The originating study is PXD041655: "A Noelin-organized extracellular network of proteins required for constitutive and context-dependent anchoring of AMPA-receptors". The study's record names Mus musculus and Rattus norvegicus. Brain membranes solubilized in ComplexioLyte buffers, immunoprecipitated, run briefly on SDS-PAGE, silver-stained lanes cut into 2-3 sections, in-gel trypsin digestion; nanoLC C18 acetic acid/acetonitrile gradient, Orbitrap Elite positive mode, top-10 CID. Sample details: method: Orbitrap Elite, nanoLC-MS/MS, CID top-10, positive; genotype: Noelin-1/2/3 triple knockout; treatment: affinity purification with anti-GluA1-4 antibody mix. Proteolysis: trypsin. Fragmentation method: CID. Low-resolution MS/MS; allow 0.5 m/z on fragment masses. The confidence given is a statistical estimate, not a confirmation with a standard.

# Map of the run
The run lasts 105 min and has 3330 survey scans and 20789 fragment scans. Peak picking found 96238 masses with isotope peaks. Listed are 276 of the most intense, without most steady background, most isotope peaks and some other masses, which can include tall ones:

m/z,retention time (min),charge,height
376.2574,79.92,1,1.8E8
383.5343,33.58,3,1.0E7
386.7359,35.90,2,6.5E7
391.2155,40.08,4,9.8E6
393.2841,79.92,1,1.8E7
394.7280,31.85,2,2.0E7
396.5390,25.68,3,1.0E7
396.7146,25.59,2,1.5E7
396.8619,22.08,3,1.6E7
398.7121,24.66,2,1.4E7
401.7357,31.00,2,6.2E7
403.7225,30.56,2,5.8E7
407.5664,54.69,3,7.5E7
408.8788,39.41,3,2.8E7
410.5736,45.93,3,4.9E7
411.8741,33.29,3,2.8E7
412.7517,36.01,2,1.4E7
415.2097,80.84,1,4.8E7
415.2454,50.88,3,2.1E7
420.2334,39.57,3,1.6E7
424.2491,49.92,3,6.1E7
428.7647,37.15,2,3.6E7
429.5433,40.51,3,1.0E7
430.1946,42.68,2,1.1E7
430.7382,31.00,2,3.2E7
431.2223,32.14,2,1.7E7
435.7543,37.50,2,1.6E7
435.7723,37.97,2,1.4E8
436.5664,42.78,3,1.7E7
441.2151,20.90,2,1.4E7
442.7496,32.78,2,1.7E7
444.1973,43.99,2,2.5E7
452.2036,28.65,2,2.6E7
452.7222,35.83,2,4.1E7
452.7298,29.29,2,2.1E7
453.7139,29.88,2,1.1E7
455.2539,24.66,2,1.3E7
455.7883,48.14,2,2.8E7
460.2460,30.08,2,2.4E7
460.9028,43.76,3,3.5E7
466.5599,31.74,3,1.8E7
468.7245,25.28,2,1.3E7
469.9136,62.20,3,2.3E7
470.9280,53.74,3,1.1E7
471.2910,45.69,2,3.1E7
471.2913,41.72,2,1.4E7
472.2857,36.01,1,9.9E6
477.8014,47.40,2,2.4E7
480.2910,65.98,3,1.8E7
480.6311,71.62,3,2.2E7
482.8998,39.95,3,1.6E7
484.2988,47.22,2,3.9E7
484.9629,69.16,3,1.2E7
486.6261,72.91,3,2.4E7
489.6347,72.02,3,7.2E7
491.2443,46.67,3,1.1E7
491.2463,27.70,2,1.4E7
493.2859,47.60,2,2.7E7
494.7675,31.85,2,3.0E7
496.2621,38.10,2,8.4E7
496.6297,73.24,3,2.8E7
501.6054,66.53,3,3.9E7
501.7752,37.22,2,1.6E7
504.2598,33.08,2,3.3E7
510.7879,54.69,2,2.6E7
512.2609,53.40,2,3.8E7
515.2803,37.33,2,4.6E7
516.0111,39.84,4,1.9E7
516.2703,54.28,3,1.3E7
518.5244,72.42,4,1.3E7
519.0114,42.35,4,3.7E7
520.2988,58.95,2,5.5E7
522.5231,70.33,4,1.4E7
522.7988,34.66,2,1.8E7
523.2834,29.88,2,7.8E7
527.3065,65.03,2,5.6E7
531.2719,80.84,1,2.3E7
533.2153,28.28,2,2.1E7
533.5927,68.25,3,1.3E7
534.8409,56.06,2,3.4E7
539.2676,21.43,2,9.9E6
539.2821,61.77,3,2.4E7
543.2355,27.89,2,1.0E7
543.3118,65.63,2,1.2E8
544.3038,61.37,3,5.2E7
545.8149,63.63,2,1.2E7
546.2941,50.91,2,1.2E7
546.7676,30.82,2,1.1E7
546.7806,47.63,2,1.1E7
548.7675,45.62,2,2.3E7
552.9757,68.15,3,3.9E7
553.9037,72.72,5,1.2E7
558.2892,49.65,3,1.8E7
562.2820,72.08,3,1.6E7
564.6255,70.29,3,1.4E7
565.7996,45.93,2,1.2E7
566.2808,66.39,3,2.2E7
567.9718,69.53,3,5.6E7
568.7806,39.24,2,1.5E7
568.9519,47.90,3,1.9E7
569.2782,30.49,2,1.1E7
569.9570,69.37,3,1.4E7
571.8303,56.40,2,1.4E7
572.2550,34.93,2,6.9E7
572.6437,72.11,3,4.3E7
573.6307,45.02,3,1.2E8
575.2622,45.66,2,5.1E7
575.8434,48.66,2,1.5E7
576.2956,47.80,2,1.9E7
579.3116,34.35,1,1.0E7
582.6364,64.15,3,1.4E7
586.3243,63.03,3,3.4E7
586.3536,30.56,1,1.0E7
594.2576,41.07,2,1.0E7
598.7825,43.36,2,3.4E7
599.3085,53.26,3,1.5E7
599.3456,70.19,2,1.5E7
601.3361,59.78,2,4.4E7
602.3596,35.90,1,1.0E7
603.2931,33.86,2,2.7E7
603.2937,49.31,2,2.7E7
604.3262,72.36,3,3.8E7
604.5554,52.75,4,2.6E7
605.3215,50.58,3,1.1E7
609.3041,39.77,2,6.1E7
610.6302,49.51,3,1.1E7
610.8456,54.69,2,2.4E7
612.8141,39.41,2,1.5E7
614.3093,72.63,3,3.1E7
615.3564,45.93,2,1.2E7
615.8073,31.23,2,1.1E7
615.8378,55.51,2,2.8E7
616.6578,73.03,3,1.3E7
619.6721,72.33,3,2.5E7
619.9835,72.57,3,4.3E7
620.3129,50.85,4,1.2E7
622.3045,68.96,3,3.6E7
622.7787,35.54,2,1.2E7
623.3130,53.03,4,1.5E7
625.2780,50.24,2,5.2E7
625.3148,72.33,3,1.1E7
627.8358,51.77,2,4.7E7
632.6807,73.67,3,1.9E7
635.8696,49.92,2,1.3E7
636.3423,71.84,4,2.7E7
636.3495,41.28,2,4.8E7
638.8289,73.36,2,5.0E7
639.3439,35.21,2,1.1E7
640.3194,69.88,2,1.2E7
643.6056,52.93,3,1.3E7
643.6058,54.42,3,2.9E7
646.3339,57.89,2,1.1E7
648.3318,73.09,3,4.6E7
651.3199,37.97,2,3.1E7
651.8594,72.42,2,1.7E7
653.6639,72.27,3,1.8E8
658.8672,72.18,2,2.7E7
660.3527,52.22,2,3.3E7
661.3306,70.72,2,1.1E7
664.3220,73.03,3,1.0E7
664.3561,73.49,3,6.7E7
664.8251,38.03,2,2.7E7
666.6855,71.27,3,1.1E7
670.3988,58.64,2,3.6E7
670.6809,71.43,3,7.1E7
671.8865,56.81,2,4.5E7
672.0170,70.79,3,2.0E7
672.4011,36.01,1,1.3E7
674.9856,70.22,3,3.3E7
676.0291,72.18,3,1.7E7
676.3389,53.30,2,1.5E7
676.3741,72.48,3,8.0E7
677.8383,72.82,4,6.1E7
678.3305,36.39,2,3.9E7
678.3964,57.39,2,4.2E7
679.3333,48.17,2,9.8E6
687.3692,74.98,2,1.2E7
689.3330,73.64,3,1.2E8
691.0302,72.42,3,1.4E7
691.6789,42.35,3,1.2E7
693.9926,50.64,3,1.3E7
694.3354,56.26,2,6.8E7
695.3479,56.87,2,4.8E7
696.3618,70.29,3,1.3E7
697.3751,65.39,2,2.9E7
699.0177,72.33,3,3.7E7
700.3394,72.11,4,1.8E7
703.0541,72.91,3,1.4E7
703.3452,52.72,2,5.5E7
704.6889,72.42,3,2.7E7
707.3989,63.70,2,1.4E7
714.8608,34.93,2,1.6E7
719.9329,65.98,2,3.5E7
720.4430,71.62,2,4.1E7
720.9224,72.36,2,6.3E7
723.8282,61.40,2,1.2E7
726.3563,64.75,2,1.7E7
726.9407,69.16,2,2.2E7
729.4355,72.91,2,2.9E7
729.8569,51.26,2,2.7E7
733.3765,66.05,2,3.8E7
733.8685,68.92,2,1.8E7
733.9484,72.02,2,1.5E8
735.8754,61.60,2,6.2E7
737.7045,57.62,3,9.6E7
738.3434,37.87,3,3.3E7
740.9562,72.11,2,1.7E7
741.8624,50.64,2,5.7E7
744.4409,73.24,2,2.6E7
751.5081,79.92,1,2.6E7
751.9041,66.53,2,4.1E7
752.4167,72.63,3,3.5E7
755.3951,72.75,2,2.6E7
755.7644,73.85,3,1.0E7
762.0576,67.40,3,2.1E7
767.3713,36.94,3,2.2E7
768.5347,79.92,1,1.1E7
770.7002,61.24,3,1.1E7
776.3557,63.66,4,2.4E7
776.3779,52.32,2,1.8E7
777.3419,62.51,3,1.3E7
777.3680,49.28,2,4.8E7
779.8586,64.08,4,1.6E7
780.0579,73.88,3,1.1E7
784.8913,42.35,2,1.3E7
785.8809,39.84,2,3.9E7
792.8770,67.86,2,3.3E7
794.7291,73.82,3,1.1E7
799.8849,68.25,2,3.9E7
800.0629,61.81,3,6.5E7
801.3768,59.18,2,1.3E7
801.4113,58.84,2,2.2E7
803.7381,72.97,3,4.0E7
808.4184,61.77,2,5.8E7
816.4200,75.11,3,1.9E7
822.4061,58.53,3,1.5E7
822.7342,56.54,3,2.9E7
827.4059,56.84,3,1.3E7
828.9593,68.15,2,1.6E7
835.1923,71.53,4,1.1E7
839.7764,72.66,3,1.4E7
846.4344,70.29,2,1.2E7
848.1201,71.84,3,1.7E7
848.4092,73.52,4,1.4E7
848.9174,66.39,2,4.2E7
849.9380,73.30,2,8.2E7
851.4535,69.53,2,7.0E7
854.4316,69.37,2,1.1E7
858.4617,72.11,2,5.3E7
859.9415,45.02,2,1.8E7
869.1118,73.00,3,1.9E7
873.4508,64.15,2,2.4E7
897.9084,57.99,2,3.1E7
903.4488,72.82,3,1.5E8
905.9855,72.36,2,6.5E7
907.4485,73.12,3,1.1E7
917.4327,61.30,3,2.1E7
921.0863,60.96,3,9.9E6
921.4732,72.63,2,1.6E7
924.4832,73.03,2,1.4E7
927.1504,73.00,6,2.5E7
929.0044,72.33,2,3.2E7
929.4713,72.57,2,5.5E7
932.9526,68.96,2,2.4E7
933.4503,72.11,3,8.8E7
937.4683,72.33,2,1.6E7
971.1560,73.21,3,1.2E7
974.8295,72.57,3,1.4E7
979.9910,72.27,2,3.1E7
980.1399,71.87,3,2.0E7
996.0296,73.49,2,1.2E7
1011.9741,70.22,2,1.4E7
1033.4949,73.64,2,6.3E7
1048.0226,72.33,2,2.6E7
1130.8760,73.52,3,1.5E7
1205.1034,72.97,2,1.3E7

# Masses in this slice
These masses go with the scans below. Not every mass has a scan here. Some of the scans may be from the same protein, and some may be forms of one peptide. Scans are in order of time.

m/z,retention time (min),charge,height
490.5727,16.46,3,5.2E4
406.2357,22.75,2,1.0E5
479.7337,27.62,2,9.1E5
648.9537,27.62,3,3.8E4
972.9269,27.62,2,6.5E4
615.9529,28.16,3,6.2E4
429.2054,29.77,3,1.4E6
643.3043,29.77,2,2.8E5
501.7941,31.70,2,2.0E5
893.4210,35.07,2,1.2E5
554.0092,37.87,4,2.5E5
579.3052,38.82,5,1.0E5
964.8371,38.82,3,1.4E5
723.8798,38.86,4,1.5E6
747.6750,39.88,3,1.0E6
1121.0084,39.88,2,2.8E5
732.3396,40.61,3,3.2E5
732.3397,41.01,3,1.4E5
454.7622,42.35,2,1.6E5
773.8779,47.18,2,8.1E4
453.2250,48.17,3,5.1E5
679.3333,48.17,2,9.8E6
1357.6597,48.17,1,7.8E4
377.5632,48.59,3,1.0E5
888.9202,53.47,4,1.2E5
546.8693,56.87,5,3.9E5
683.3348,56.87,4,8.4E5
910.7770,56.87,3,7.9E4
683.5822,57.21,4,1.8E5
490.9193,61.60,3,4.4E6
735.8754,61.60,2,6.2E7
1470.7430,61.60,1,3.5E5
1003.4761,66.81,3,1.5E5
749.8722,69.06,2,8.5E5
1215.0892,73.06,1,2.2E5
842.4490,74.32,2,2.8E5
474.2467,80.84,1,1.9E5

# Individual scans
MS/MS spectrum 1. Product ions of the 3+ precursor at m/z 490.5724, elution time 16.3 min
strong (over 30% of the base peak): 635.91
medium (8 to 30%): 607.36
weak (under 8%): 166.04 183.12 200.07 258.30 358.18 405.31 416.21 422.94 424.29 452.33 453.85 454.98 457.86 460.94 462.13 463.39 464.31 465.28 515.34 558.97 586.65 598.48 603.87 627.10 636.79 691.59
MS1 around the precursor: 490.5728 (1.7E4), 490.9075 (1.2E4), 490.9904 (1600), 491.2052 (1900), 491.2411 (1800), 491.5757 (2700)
What each peak is:
358.18: y6 2+
558.97: y10 2+
607.36: y11 2+ +P
635.91: y12 2+ +G
200.07: b2 +AQ
Sequence: AQGPSGQEAESPRR
How sure: 0.99

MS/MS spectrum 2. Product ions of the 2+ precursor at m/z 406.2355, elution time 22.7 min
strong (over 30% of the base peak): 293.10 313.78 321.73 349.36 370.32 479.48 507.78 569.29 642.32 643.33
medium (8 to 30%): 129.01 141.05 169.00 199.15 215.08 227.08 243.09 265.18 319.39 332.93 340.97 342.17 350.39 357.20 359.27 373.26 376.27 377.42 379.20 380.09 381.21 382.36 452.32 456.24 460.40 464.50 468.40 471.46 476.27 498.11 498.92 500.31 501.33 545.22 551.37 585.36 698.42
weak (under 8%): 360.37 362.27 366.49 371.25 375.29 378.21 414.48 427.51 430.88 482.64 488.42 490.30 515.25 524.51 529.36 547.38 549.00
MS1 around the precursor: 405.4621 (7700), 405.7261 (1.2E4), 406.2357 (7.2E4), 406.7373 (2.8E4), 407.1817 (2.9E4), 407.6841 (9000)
What each peak is: none made
Sequence: unidentified

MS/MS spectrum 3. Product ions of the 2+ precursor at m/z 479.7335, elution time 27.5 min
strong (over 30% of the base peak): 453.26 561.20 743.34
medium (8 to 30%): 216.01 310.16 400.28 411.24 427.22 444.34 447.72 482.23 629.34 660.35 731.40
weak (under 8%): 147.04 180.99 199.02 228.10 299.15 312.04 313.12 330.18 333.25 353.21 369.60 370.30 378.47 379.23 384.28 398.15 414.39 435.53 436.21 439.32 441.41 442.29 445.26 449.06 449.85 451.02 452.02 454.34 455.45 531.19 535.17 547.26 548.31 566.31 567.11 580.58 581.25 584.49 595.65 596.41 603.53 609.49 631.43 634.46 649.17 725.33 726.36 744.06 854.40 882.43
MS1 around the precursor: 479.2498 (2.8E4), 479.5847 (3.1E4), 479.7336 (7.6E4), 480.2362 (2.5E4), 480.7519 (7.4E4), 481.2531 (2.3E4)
What each peak is:
147.04: y1 +K
310.16: y2 +Y
411.24: y3 +T
482.23: y4 +A
629.34: y5 +F
743.34: y6 +N
216.01: b2 +SQ
330.18: b3 +N
548.31: b5 +FA
725.33: y6-H2O
726.36: y6-NH3
854.40: y7-NH3
427.22: y7-H2O 2+
199.02: b2-NH3
312.04: b3-H2O
531.19: b5-NH3
Sequence: SQNFATYK
How sure: 0.99

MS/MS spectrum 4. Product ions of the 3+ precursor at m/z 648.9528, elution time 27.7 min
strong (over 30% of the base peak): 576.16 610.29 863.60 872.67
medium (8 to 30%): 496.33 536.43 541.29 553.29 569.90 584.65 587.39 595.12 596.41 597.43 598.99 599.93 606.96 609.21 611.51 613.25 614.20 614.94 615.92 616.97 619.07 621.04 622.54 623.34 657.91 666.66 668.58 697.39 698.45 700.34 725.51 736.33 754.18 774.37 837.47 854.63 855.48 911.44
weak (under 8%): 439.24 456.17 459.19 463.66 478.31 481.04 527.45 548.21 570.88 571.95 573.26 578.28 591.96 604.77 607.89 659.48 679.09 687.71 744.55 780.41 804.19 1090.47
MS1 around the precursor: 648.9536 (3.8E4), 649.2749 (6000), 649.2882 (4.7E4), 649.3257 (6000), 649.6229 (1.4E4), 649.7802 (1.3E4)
What each peak is:
439.24: y3 +TYR
496.33: y4 +G
553.29: y5 +G
610.29: y6 +G
697.39: y7 +S
855.48: y9 +TG
536.43: y11 2+ +SE
623.34: y13 2+ +SS
666.66: y14 2+ +S
780.41: y16 2+ +NL
872.67: y18 2+ +PS
613.25: b6
700.34: b7 +S
1090.47: b11
668.58: b14 2+ +TGS
725.51: b16 2+ +GG
478.31: y4-H2O
736.33: y8-H2O
837.47: y9-H2O
863.60: y18-H2O 2+
587.39: b12-H2O 2+
615.92: b13-H2O 2+
659.48: b14-H2O 2+
596.41: b12 2+ or b6-NH3
754.18: y8 or b17 2+
698.45: y7 iso1
Sequence: NSPSNLSSSSETGSGGGTYR
How sure: 0.99

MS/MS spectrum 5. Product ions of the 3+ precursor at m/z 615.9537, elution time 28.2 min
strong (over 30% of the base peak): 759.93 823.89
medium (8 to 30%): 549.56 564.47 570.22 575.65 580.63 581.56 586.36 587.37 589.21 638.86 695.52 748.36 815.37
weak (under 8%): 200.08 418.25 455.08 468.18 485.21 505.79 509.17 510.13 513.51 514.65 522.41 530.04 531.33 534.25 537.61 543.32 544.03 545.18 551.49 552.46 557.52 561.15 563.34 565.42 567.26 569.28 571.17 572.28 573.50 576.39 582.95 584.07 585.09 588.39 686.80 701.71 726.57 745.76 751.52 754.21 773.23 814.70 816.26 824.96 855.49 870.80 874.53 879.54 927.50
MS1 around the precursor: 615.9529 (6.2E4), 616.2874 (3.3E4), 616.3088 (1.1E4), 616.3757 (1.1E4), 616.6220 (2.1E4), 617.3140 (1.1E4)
What each peak is:
418.25: y3 +QDR
531.33: y4 +L
748.36: y6 +GC[Carbamidomethyl]
638.86: y10 2+
695.52: y11 2+ +I
759.93: y12 2+ +E
823.89: y13 2+ +Q
200.08: b2 +AQ
570.22: b5 +QEI
855.49: b7 +RE
549.56: b9 2+ or y13 3+
815.37: y13-NH3 2+ or y13-H2O 2+
571.17: b5 iso1
Sequence: AQQEIRENEGC[Carbamidomethyl]LQDR
How sure: 0.99

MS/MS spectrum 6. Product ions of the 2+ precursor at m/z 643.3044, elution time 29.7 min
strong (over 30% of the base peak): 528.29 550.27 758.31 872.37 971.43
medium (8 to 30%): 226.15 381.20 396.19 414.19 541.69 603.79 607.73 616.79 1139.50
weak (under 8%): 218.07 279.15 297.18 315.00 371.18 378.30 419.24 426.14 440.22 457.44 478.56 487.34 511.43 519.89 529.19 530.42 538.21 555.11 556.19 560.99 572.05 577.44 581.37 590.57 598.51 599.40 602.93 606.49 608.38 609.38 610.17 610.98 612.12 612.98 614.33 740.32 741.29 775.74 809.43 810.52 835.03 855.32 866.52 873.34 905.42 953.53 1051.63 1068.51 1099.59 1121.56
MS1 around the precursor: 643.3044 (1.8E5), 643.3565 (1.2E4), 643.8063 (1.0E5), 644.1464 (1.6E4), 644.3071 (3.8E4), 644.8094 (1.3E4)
What each peak is:
218.07: y2 +AK
381.20: y3 +Y
758.31: y6 +DDF
872.37: y7 +N
971.43: y8 +V
1099.59: y9 +K
550.27: y9 2+
607.73: y10 2+ +D
414.19: b4
905.42: b8
1068.51: b9 +Y
1139.50: b10 +A
855.32: y7-NH3
953.53: y8-H2O
297.18: b3-H2O
396.19: b4-H2O
1121.56: b10-H2O
528.29: y4 or b5
873.34: y7 iso1
Sequence: ADKVNDDFYAK
How sure: 0.99

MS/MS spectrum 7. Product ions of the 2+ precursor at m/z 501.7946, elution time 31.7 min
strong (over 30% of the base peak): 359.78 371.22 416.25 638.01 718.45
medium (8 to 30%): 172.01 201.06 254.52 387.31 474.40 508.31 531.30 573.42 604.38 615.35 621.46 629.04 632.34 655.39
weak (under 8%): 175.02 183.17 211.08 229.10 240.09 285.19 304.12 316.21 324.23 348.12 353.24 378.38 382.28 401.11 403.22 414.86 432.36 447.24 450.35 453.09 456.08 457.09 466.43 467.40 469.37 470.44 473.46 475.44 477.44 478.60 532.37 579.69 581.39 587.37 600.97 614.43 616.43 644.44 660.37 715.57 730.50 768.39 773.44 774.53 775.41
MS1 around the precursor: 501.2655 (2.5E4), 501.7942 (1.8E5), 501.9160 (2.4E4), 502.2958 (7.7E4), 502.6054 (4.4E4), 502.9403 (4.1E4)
What each peak is:
175.02: y1 +R
371.22: y3 +PV
508.31: y4 +H
254.52: y4 2+
621.46: y5 +L
718.45: y6 +P
359.78: y6 2+
416.25: y7 2+ +L
172.01: b2 +GN
285.19: b3 +L
382.28: b4 +P
632.34: b6 +LH
353.24: y3-H2O
614.43: b6-H2O
615.35: b6-NH3
604.38: y5-NH3 or a6
616.43: b6-NH3 iso1
Sequence: GNLPLHPVR
How sure: 0.99

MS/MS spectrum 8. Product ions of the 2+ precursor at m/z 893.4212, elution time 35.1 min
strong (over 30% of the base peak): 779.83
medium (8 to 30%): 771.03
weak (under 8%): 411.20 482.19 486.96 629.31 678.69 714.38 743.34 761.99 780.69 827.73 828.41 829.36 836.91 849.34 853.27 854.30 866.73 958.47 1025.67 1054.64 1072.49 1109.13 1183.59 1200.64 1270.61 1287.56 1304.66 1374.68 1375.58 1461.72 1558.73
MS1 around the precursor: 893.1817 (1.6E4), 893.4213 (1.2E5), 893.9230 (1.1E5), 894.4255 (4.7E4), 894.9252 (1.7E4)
Against scan 3, the neutral mass is about 827.38 Da heavier. Shared peaks include that scan's y3, y5 and y6.
What each peak is:
411.20: y3 +TYK
629.31: y5 +FA
743.34: y6 +N
958.47: y8 +SQ
1072.49: y9 +N
1200.64: y10 +Q
1374.68: y12 +SS
1558.73: y14 +PS
779.83: y14 2+
836.91: y15 2+ +N
714.38: b7
828.41: b8 +N
1304.66: b12
1054.64: y9-H2O
771.03: y14-H2O 2+
Sequence: INPSSSQNSQNFATYK
How sure: 0.99

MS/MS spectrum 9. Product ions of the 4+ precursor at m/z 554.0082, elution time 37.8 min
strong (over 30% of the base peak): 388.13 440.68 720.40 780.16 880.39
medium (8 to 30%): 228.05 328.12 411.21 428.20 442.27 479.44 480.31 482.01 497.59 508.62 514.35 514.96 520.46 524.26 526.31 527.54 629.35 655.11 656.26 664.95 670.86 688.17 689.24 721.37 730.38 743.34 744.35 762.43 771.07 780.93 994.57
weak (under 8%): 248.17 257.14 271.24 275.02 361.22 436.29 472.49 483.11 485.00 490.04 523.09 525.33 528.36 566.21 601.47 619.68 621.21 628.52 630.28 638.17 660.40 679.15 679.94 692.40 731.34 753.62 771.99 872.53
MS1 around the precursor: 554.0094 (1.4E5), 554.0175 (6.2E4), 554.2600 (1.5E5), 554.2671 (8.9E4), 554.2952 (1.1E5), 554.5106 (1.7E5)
Compared with scan 8, this peptide measures about 427.18 Da heavier. Recurring here: scan 8's y3, y5, y6 and y14 2+.
What each peak is:
411.21: y3 +TYK
482.01: y4 +A
629.35: y5 +F
743.34: y6 +N
436.29: y7 2+ +Q
688.17: y12 2+
780.16: y14 2+ +PS
428.20: b4
655.11: b6 +IN
523.09: b5-H2O
638.17: b6-NH3
744.35: y6 iso1
Sequence: NAQNINPSSSQNSQNFATYK
How sure: 0.99

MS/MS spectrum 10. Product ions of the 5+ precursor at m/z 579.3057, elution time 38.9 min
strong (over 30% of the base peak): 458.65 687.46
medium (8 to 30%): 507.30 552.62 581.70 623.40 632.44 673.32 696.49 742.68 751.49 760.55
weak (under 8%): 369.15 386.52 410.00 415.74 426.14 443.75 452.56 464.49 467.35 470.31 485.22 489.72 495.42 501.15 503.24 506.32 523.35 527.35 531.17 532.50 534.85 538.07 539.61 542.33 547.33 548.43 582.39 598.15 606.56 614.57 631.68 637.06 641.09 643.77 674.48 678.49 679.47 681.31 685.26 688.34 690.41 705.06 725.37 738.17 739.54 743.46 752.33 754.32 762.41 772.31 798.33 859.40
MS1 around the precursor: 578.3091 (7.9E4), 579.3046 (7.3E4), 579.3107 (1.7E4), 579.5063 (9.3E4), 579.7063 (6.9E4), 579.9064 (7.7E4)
What each peak is:
687.46: y13 2+
458.65: y13 3+
470.31: b5
581.70: b11 2+
632.44: b12 2+ +T
696.49: b13 2+ +Q
760.55: b14 2+ +Q
751.49: y14 2+ or b14-H2O 2+
Sequence: TPALSPQRPLTTQQPQSGTLKEPDSSK
How sure: 0.90

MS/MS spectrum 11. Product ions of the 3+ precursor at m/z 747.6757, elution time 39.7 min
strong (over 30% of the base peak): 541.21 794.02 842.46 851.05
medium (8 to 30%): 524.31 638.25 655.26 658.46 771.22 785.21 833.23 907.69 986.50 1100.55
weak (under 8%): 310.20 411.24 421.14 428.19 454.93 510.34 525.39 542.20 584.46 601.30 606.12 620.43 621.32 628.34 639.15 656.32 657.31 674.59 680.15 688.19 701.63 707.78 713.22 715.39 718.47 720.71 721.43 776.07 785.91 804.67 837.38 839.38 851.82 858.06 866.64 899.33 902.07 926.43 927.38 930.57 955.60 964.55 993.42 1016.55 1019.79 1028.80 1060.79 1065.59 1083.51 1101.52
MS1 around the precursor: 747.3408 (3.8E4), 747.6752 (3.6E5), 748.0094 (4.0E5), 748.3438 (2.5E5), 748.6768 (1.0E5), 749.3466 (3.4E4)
Relative to scan 9, the neutral mass is about 28.00 Da heavier. Recurring here: scan 9's b4 and b6. Moved by the same mass, divided by the ion's charge: scan 9's y4 to 510.34, y6 to 771.22, y14 2+ to 794.02.
What each peak is:
310.20: y2 +YK
510.34: y4 +AT[Formyl]
771.22: y6 +NF
899.33: y7 +Q
986.50: y8 +S
1100.55: y9 +N
658.46: y11 2+ +SQ
794.02: y14 2+ +PSS
851.05: y15 2+ +N
907.69: y16 2+ +I
964.55: y17 2+ +N
428.19: b4
541.21: b5 +I
655.26: b6 +N
839.38: b8 +PS
926.43: b9 +S
421.14: y3-H2O
524.31: b5-NH3
638.25: b6-NH3
785.21: y14-H2O 2+ or y14-NH3 2+
525.39: b5-NH3 iso1
542.20: b5 iso1
639.15: b6-NH3 iso1
656.32: b6 iso1
1101.52: y9 iso1
Sequence: NAQNINPSSSQNSQNFAT[Formyl]YK
How sure: 0.90

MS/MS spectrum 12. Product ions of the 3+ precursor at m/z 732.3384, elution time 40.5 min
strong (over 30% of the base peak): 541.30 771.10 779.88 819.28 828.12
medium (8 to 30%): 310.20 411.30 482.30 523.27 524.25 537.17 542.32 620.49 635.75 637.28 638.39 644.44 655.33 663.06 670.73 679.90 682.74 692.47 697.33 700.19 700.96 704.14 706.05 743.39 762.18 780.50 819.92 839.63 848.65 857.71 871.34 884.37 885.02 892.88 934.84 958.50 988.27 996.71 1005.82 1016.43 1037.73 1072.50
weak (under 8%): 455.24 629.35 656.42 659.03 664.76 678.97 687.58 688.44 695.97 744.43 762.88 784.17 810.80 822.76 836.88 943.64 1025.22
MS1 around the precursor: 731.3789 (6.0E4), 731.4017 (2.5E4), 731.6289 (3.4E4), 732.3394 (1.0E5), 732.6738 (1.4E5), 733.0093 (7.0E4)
What each peak is:
310.20: y2 +YK
411.30: y3 +T
482.30: y4 +A
629.35: y5 +F
743.39: y6 +N
871.34: y7 +Q
958.50: y8 +S
1072.50: y9 +N
644.44: y11 2+ +SQ
678.97: y12 2+ +S[Dehydrated]
771.10: y14 2+ +PS
828.12: y15 2+ +N
1005.82: y18 2+ +QNI
541.30: b5
655.33: b6 +N
663.06: b13 2+
857.71: b16 2+ +QNF
892.88: b17 2+ +A
943.64: b18 2+ +T
1025.22: b19 2+ +Y
523.27: b5-H2O
524.25: b5-NH3
637.28: b6-H2O
542.32: b5 iso1
656.42: b6 iso1
744.43: y6 iso1
Sequence: NAQNINPSS[Dehydrated]SQNSQNFATYK
How sure: 0.40
Lower-ranked matches: NAQNINPS[Dehydrated]SSQNSQNFATYK - 0.25; NAQNINPSSS[Dehydrated]QNSQNFATYK - 0.20

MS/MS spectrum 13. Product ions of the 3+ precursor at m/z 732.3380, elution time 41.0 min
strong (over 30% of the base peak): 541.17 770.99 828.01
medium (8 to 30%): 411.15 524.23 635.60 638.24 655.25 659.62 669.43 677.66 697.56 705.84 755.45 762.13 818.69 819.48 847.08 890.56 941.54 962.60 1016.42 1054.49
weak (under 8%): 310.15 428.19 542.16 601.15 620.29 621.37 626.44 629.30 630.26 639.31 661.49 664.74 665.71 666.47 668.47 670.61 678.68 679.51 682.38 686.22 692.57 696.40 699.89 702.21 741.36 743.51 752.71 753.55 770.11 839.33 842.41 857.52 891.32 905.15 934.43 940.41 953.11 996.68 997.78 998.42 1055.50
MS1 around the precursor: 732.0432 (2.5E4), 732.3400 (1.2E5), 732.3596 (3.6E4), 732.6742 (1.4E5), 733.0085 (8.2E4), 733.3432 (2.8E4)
Relative to scan 9, this peptide measures about 18.01 Da lighter. Shared peaks include scan 9's b4, b6, y3 and y5. Shifted by that mass, divided by the ion's charge: scan 9's y14 2+ to 770.99.
What each peak is:
310.15: y2 +YK
411.15: y3 +T
629.30: y5 +FA
940.41: y8 +S[Dehydrated]QN
1054.49: y9 +N
635.60: y11 2+ +SQ
770.99: y14 2+ +PSS
828.01: y15 2+ +N
941.54: y17 2+ +NI
428.19: b4
541.17: b5 +I
655.25: b6 +N
839.33: b8 +PS
524.23: b5-NH3
638.24: b6-NH3
1016.42: b19-H2O 2+ or b19-NH3 2+
542.16: b5 iso1
639.31: b6-NH3 iso1
1055.50: y9 iso1
Sequence: NAQNINPSSSQNS[Dehydrated]QNFATYK
How sure: 0.55
Lower-ranked matches: NAQNINPSS[Dehydrated]SQNSQNFATYK - 0.15; NAQNINPSSS[Dehydrated]QNSQNFATYK - 0.10

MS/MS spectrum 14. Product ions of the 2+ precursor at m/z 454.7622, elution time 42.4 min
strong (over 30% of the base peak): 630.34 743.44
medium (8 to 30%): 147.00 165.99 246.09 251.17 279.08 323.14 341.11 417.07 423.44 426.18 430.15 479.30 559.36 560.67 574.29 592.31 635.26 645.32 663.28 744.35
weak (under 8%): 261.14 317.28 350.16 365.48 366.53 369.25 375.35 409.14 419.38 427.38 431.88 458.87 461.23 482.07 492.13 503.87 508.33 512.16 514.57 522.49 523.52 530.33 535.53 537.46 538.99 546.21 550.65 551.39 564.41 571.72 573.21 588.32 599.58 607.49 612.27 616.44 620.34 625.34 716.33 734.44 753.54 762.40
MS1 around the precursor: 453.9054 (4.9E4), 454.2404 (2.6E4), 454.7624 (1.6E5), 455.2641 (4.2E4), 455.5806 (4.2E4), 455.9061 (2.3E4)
What each peak is:
147.00: y1 +K
246.09: y2 +V
317.28: y3 +A
430.15: y4 +L
559.36: y5 +E
630.34: y6 +A
743.44: y7 +L
165.99: b1 +[Formyl]-H
279.08: b2 +L
350.16: b3 +A
479.30: b4 +E
592.31: b5 +L
663.28: b6 +A
762.40: b7 +V
612.27: y6-H2O
261.14: b2-H2O
461.23: b4-H2O
574.29: b5-H2O
645.32: b6-H2O
251.17: a2
635.26: a6
Sequence: [Formyl]-HLAELAVK
How sure: 0.85

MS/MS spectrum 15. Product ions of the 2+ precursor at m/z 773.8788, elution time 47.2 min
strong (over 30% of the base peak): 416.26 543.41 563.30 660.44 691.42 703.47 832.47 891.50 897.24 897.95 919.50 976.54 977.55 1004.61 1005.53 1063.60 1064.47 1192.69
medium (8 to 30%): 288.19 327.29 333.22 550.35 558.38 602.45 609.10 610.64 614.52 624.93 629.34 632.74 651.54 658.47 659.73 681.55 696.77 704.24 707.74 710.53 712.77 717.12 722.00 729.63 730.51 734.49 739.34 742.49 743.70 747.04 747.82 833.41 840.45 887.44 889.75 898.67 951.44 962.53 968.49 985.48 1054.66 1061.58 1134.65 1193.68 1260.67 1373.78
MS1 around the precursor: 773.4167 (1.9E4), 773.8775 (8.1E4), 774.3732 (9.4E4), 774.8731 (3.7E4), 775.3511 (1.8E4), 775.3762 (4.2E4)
What each peak is:
333.22: y3 +GTR
543.41: y5 +PL
658.47: y6 +D
832.47: y7 +C[Propionamide]
919.50: y8 +S
976.54: y9 +G
1063.60: y10 +S
1192.69: y11 +E
1004.61: b10
327.29: a4
833.41: y7 iso1
977.55: y9 iso1
1064.47: y10 iso1
1193.68: y11 iso1
Sequence: LGIAESGSC[Propionamide]DPLGTR
How sure: 0.90

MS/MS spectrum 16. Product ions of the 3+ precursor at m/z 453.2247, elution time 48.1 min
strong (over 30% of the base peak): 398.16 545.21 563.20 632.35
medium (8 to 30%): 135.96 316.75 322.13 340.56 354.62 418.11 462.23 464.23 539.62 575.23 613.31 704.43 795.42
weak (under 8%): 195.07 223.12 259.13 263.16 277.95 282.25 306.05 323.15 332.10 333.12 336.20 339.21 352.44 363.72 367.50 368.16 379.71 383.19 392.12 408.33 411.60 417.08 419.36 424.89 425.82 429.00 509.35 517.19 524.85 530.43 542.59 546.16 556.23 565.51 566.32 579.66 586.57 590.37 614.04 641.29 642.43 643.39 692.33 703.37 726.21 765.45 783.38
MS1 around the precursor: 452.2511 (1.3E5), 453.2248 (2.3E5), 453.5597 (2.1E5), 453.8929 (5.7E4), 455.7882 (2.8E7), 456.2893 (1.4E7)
What each peak is:
462.23: y4
575.23: y5 +I
632.35: y6 +G
316.75: y6 2+
795.42: y7 +Y
398.16: y7 2+
464.23: b4
563.20: b5 +V
726.21: b6 +Y
783.38: b7 +G
332.10: b3-H2O
545.21: b5-H2O
354.62: b6-H2O 2+
322.13: a3
135.96: imm(Y)
Sequence: EGYNVYGIESVK
How sure: 0.99

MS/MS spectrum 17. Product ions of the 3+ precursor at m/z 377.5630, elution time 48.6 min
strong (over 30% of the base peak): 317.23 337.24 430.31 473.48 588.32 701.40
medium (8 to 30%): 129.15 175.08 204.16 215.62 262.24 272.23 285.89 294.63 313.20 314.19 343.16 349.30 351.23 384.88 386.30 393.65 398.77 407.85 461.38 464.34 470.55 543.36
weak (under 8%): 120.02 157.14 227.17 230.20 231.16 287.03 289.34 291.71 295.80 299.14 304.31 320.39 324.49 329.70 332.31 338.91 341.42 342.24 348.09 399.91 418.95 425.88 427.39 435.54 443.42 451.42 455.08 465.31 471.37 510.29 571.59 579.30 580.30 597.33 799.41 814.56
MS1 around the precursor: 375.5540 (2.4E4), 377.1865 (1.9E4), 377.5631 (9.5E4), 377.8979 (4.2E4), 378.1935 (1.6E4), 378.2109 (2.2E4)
What each peak is:
204.16: y2 +GK
317.23: y3 +L
430.31: y4 +I
215.62: y4 2+
543.36: y5 +I
272.23: y5 2+
329.70: y6 2+ +D
386.30: b4
473.48: b5 +S
588.32: b6 +D
294.63: b6 2+
701.40: b7 +I
351.23: b7 2+
814.56: b8 +I
407.85: b8 2+
464.34: b9 2+ +L
129.15: y1-H2O
285.89: b6-H2O 2+
398.77: b8-H2O 2+
Sequence: KSGLSDIILGK
How sure: 0.99

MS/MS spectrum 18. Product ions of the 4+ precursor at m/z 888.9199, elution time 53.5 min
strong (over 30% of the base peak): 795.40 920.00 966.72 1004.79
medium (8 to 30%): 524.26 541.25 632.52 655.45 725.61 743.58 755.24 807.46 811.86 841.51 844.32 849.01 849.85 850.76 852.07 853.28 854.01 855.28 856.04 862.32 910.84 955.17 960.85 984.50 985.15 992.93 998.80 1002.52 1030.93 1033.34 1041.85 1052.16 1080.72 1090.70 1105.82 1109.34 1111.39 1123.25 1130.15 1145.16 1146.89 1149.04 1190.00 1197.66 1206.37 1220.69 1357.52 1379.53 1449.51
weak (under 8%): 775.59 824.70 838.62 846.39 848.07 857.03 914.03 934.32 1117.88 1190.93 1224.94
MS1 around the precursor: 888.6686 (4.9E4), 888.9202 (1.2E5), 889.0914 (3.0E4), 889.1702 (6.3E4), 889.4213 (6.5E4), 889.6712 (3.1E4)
What each peak is:
632.52: y6
795.40: y7 +Y
743.58: y13 2+
984.50: y17 2+
1041.85: y18 2+ +N
1105.82: y19 2+ +Q
1149.04: y20 2+ +S
1206.37: y21 2+ +N
934.32: y25 3+
1449.51: y26 2+ +P
966.72: y26 3+
1004.79: y27 3+ +N
1146.89: y31 3+
541.25: b5
655.45: b6 +N
1379.53: b25 2+
524.26: b5-NH3
1357.52: y24 2+ or y12
Sequence: NAQNINPSSSQNSQNFATYKEGYNVYGIESVK with an M+1 precursor
How sure: 0.95

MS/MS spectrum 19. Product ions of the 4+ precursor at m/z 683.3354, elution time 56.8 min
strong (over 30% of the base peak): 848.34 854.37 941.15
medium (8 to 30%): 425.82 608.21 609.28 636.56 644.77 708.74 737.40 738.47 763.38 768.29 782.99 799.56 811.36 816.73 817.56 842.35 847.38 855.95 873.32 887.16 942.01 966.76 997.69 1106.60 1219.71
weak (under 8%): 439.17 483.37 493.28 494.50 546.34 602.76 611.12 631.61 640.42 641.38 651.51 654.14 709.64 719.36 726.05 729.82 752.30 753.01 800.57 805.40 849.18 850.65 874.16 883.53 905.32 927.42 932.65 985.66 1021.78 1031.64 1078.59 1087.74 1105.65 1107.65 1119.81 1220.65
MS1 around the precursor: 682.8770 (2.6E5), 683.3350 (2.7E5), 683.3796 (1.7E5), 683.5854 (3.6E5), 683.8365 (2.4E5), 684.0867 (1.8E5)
What each peak is:
608.21: y5
737.40: y6 +E
850.65: y7 +I
425.82: y7 2+
640.42: y11 2+
752.30: y13 2+ +SH
816.73: y14 2+ +E
873.32: y15 2+ +L
966.76: y16 2+ +W
644.77: y16 3+
1087.74: y18 2+ +IE
768.29: y19 3+ +K
811.36: y20 3+ +E
854.37: y21 3+ +E
887.16: y22 3+ +V
799.56: b7
985.66: b8 +W
848.34: b14 2+
883.53: b15 2+ +A
941.15: b16 2+ +D
997.69: b17 2+ +I
708.74: y12 2+ or b18 3+
609.28: y5 iso1
738.47: y6 iso1
800.57: b7 iso1
Sequence: AVEEKIEWLESHQDADIEDFKAK
How sure: 0.99

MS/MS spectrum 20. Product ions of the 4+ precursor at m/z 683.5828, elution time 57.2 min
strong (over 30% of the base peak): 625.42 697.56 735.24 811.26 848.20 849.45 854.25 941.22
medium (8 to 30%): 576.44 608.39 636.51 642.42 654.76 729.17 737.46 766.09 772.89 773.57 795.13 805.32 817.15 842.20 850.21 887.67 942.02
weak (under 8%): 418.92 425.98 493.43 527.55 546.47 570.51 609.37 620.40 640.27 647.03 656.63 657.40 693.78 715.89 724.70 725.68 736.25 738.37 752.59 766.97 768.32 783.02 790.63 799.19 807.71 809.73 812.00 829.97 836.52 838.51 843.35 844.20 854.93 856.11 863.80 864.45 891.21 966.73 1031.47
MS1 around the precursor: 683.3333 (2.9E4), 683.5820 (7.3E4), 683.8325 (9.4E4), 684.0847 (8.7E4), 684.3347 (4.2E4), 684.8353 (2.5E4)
What each peak is:
608.39: y5
737.46: y6 +E
576.44: y10 2+
817.15: y14 2+
811.26: y20 3+
854.25: y21 3+ +E
848.20: b14 2+
941.22: b16 2+ +AD
642.42: a6
738.37: y6 iso1
Sequence: AVEEKIEWLESHQDADIEDFKAK with an M+1 precursor
How sure: 0.40
Lower-ranked matches: AVEEKIEWLESHQ[Deamidated]DADIEDFKAK - 0.35

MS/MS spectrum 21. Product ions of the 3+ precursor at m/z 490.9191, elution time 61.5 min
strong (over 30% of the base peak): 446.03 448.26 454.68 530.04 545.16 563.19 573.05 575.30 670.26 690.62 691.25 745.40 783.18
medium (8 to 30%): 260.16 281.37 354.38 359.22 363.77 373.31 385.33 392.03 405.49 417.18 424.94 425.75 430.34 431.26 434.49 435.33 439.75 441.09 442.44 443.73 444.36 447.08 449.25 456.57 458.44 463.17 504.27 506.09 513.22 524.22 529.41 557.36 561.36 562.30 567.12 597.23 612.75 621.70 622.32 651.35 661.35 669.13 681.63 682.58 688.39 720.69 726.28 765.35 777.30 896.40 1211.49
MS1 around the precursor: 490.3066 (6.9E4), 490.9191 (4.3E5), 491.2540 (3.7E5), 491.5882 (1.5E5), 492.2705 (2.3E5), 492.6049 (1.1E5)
Against scan 16, this peptide measures about 113.08 Da heavier. The peaks in common include that scan's b5, b6 and b7. Shifted by that mass, divided by the ion's charge: scan 16's y4 to 575.30 (y5 here), y5 to 688.39 (y6 here), y6 to 745.40 (y7 here), y6 2+ to 373.31 (y7 2+ here), y7 2+ to 454.68 (y8 2+ here).
What each peak is:
260.16: y2 +KI
359.22: y3 +V
575.30: y5 +ES
688.39: y6 +I
745.40: y7 +G
373.31: y7 2+
454.68: y8 2+ +Y
561.36: y10 2+ +NV
563.19: b5
726.28: b6 +Y
363.77: b6 2+
783.18: b7 +G
392.03: b7 2+
896.40: b8 +I
513.22: b9 2+ +E
1211.49: b11 +SV
670.26: b12 2+ +K
545.16: b5-H2O
439.75: b8-H2O 2+
597.23: b11-H2O 2+
661.35: b12-H2O 2+
504.27: y9 2+ or b9-H2O 2+
Sequence: EGYNVYGIESVKI
How sure: 0.99

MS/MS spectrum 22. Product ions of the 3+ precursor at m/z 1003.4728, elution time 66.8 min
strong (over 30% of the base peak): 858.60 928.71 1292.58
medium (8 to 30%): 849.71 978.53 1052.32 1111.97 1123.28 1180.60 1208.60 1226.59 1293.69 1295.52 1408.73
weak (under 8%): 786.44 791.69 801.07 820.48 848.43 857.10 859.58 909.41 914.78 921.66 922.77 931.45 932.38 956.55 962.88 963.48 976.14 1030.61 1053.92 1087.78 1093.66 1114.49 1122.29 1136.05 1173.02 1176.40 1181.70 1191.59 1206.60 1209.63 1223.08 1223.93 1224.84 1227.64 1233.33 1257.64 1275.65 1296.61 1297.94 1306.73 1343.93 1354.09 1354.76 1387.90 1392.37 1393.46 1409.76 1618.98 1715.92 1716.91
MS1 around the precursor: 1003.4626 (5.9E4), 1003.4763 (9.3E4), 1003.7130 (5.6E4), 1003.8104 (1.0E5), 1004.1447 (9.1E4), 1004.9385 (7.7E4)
What each peak is:
820.48: y6
921.66: y7 +T
978.53: y8 +G
1093.66: y9 +D
1180.60: y10 +S
1295.52: y11 +D
1408.73: y12 +L
1618.98: y14 +PI
1715.92: y15 +P
858.60: y15 2+
1030.61: y18 2+ +KN[Deamidated]T
1111.97: y19 2+ +Y
1354.76: y23 2+
786.44: b7
1306.73: b23 2+
849.71: y15-H2O 2+
931.45: b8-H2O
1275.65: b11-H2O
1181.70: y10 iso1
1296.61: y11 iso1
1409.76: y12 iso1
1716.91: y15 iso1
Sequence: NGELEQDYKN[Deamidated]TPPILDSDGTYFLYSK
How sure: 0.75

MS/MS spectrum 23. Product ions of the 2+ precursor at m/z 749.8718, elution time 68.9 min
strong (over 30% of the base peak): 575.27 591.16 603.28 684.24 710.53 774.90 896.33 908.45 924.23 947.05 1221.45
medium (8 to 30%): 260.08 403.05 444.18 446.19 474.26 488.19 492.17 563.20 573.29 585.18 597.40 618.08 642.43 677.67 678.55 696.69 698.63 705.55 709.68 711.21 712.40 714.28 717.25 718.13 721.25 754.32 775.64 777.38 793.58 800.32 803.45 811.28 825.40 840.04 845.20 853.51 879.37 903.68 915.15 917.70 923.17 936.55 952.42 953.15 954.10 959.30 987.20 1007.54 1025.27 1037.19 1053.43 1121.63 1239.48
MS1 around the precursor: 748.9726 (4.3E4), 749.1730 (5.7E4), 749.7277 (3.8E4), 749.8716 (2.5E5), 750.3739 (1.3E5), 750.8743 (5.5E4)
Compared with scan 21, this peptide measures about 27.99 Da heavier. Shared peaks include that scan's y2 and y5. Shifted by that mass: that scan's b5 to 591.16, b6 to 754.32, b7 to 811.28, b8 to 924.23, b11 to 1239.48.
What each peak is:
260.08: y2 +KI
446.19: y4 +SV
575.27: y5 +E
908.45: y8 +YGI
1007.54: y9 +V
1121.63: y10 +N
492.17: b4
591.16: b5 +V
754.32: b6 +Y
811.28: b7 +G
924.23: b8 +I
1053.43: b9 +E
1239.48: b11 +SV
684.24: b12 2+ +K
1221.45: b11-H2O
563.20: a5
Sequence: [Formyl]-EGYNVYGIESVKI
How sure: 0.90

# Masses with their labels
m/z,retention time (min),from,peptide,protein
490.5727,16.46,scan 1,AQGPSGQEAESPRR,Bsn
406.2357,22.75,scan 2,unknown,-
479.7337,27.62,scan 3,SQNFATYK,Gria2
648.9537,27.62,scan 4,NSPSNLSSSSETGSGGGTYR,Sipa1l1
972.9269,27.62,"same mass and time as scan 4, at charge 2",NSPSNLSSSSETGSGGGTYR,Sipa1l1
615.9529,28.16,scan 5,AQQEIRENEGC[Carbamidomethyl]LQDR,Ankle2
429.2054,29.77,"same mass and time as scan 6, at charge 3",ADKVNDDFYAK,Shisa9
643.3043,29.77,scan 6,ADKVNDDFYAK,Shisa9
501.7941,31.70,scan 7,GNLPLHPVR,Shisa9
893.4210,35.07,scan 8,INPSSSQNSQNFATYK,Gria2
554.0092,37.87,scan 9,NAQNINPSSSQNSQNFATYK,Gria2
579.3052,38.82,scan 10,TPALSPQRPLTTQQPQSGTLKEPDSSK,Syn2
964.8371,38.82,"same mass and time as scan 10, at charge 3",TPALSPQRPLTTQQPQSGTLKEPDSSK,Syn2
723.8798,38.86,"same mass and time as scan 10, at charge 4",TPALSPQRPLTTQQPQSGTLKEPDSSK,Syn2
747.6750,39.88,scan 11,NAQNINPSSSQNSQNFAT[Formyl]YK,Gria2
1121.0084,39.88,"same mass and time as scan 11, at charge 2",NAQNINPSSSQNSQNFAT[Formyl]YK,Gria2
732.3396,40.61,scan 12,NAQNINPSS[Dehydrated]SQNSQNFATYK (site uncertain),Gria2
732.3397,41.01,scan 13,NAQNINPSSSQNS[Dehydrated]QNFATYK (uncertain),"Gria2, if the peptide is right"
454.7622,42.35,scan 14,[Formyl]-HLAELAVK,Shisa9
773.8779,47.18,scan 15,LGIAESGSC[Propionamide]DPLGTR,Shisa9
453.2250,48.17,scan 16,EGYNVYGIESVK,Gria2
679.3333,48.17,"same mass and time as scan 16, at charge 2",EGYNVYGIESVK,Gria2
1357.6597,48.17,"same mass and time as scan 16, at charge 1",EGYNVYGIESVK,Gria2
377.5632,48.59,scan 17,KSGLSDIILGK,Eps15l1
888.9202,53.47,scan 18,NAQNINPSSSQNSQNFATYKEGYNVYGIESVK with an M+1 precursor,Gria2
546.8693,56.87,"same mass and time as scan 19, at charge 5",AVEEKIEWLESHQDADIEDFKAK,Hspa5
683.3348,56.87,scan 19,AVEEKIEWLESHQDADIEDFKAK,Hspa5
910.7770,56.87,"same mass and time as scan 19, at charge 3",AVEEKIEWLESHQDADIEDFKAK,Hspa5
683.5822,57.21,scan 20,AVEEKIEWLESHQDADIEDFKAK with an M+1 precursor (only a guess),"Hspa5, if the peptide is right"
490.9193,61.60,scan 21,EGYNVYGIESVKI,Gria2
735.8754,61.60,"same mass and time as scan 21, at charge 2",EGYNVYGIESVKI,Gria2
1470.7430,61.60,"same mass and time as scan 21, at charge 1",EGYNVYGIESVKI,Gria2
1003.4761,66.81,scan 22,NGELEQDYKN[Deamidated]TPPILDSDGTYFLYSK (uncertain),"Ig gamma-3 chain C region (P03987), if the peptide is right"
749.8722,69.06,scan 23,[Formyl]-EGYNVYGIESVKI,Gria2
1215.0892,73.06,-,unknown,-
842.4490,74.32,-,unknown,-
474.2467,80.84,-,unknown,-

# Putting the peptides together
- Scans 3, 8, 9, 11, 12, 16, 18, 21 and 23: 6 peptides of Glutamate receptor 2 (Gria2, P23819). These scans cover residues 851-883 of its 883 residues. Scan 13 may belong here too.
- Scans 6, 7, 14 and 15: 4 peptides of Protein shisa-9 (Shisa9, Q9CZN4). These scans cover residues 299-309, 312-328 and 389-403 of its 424 residues.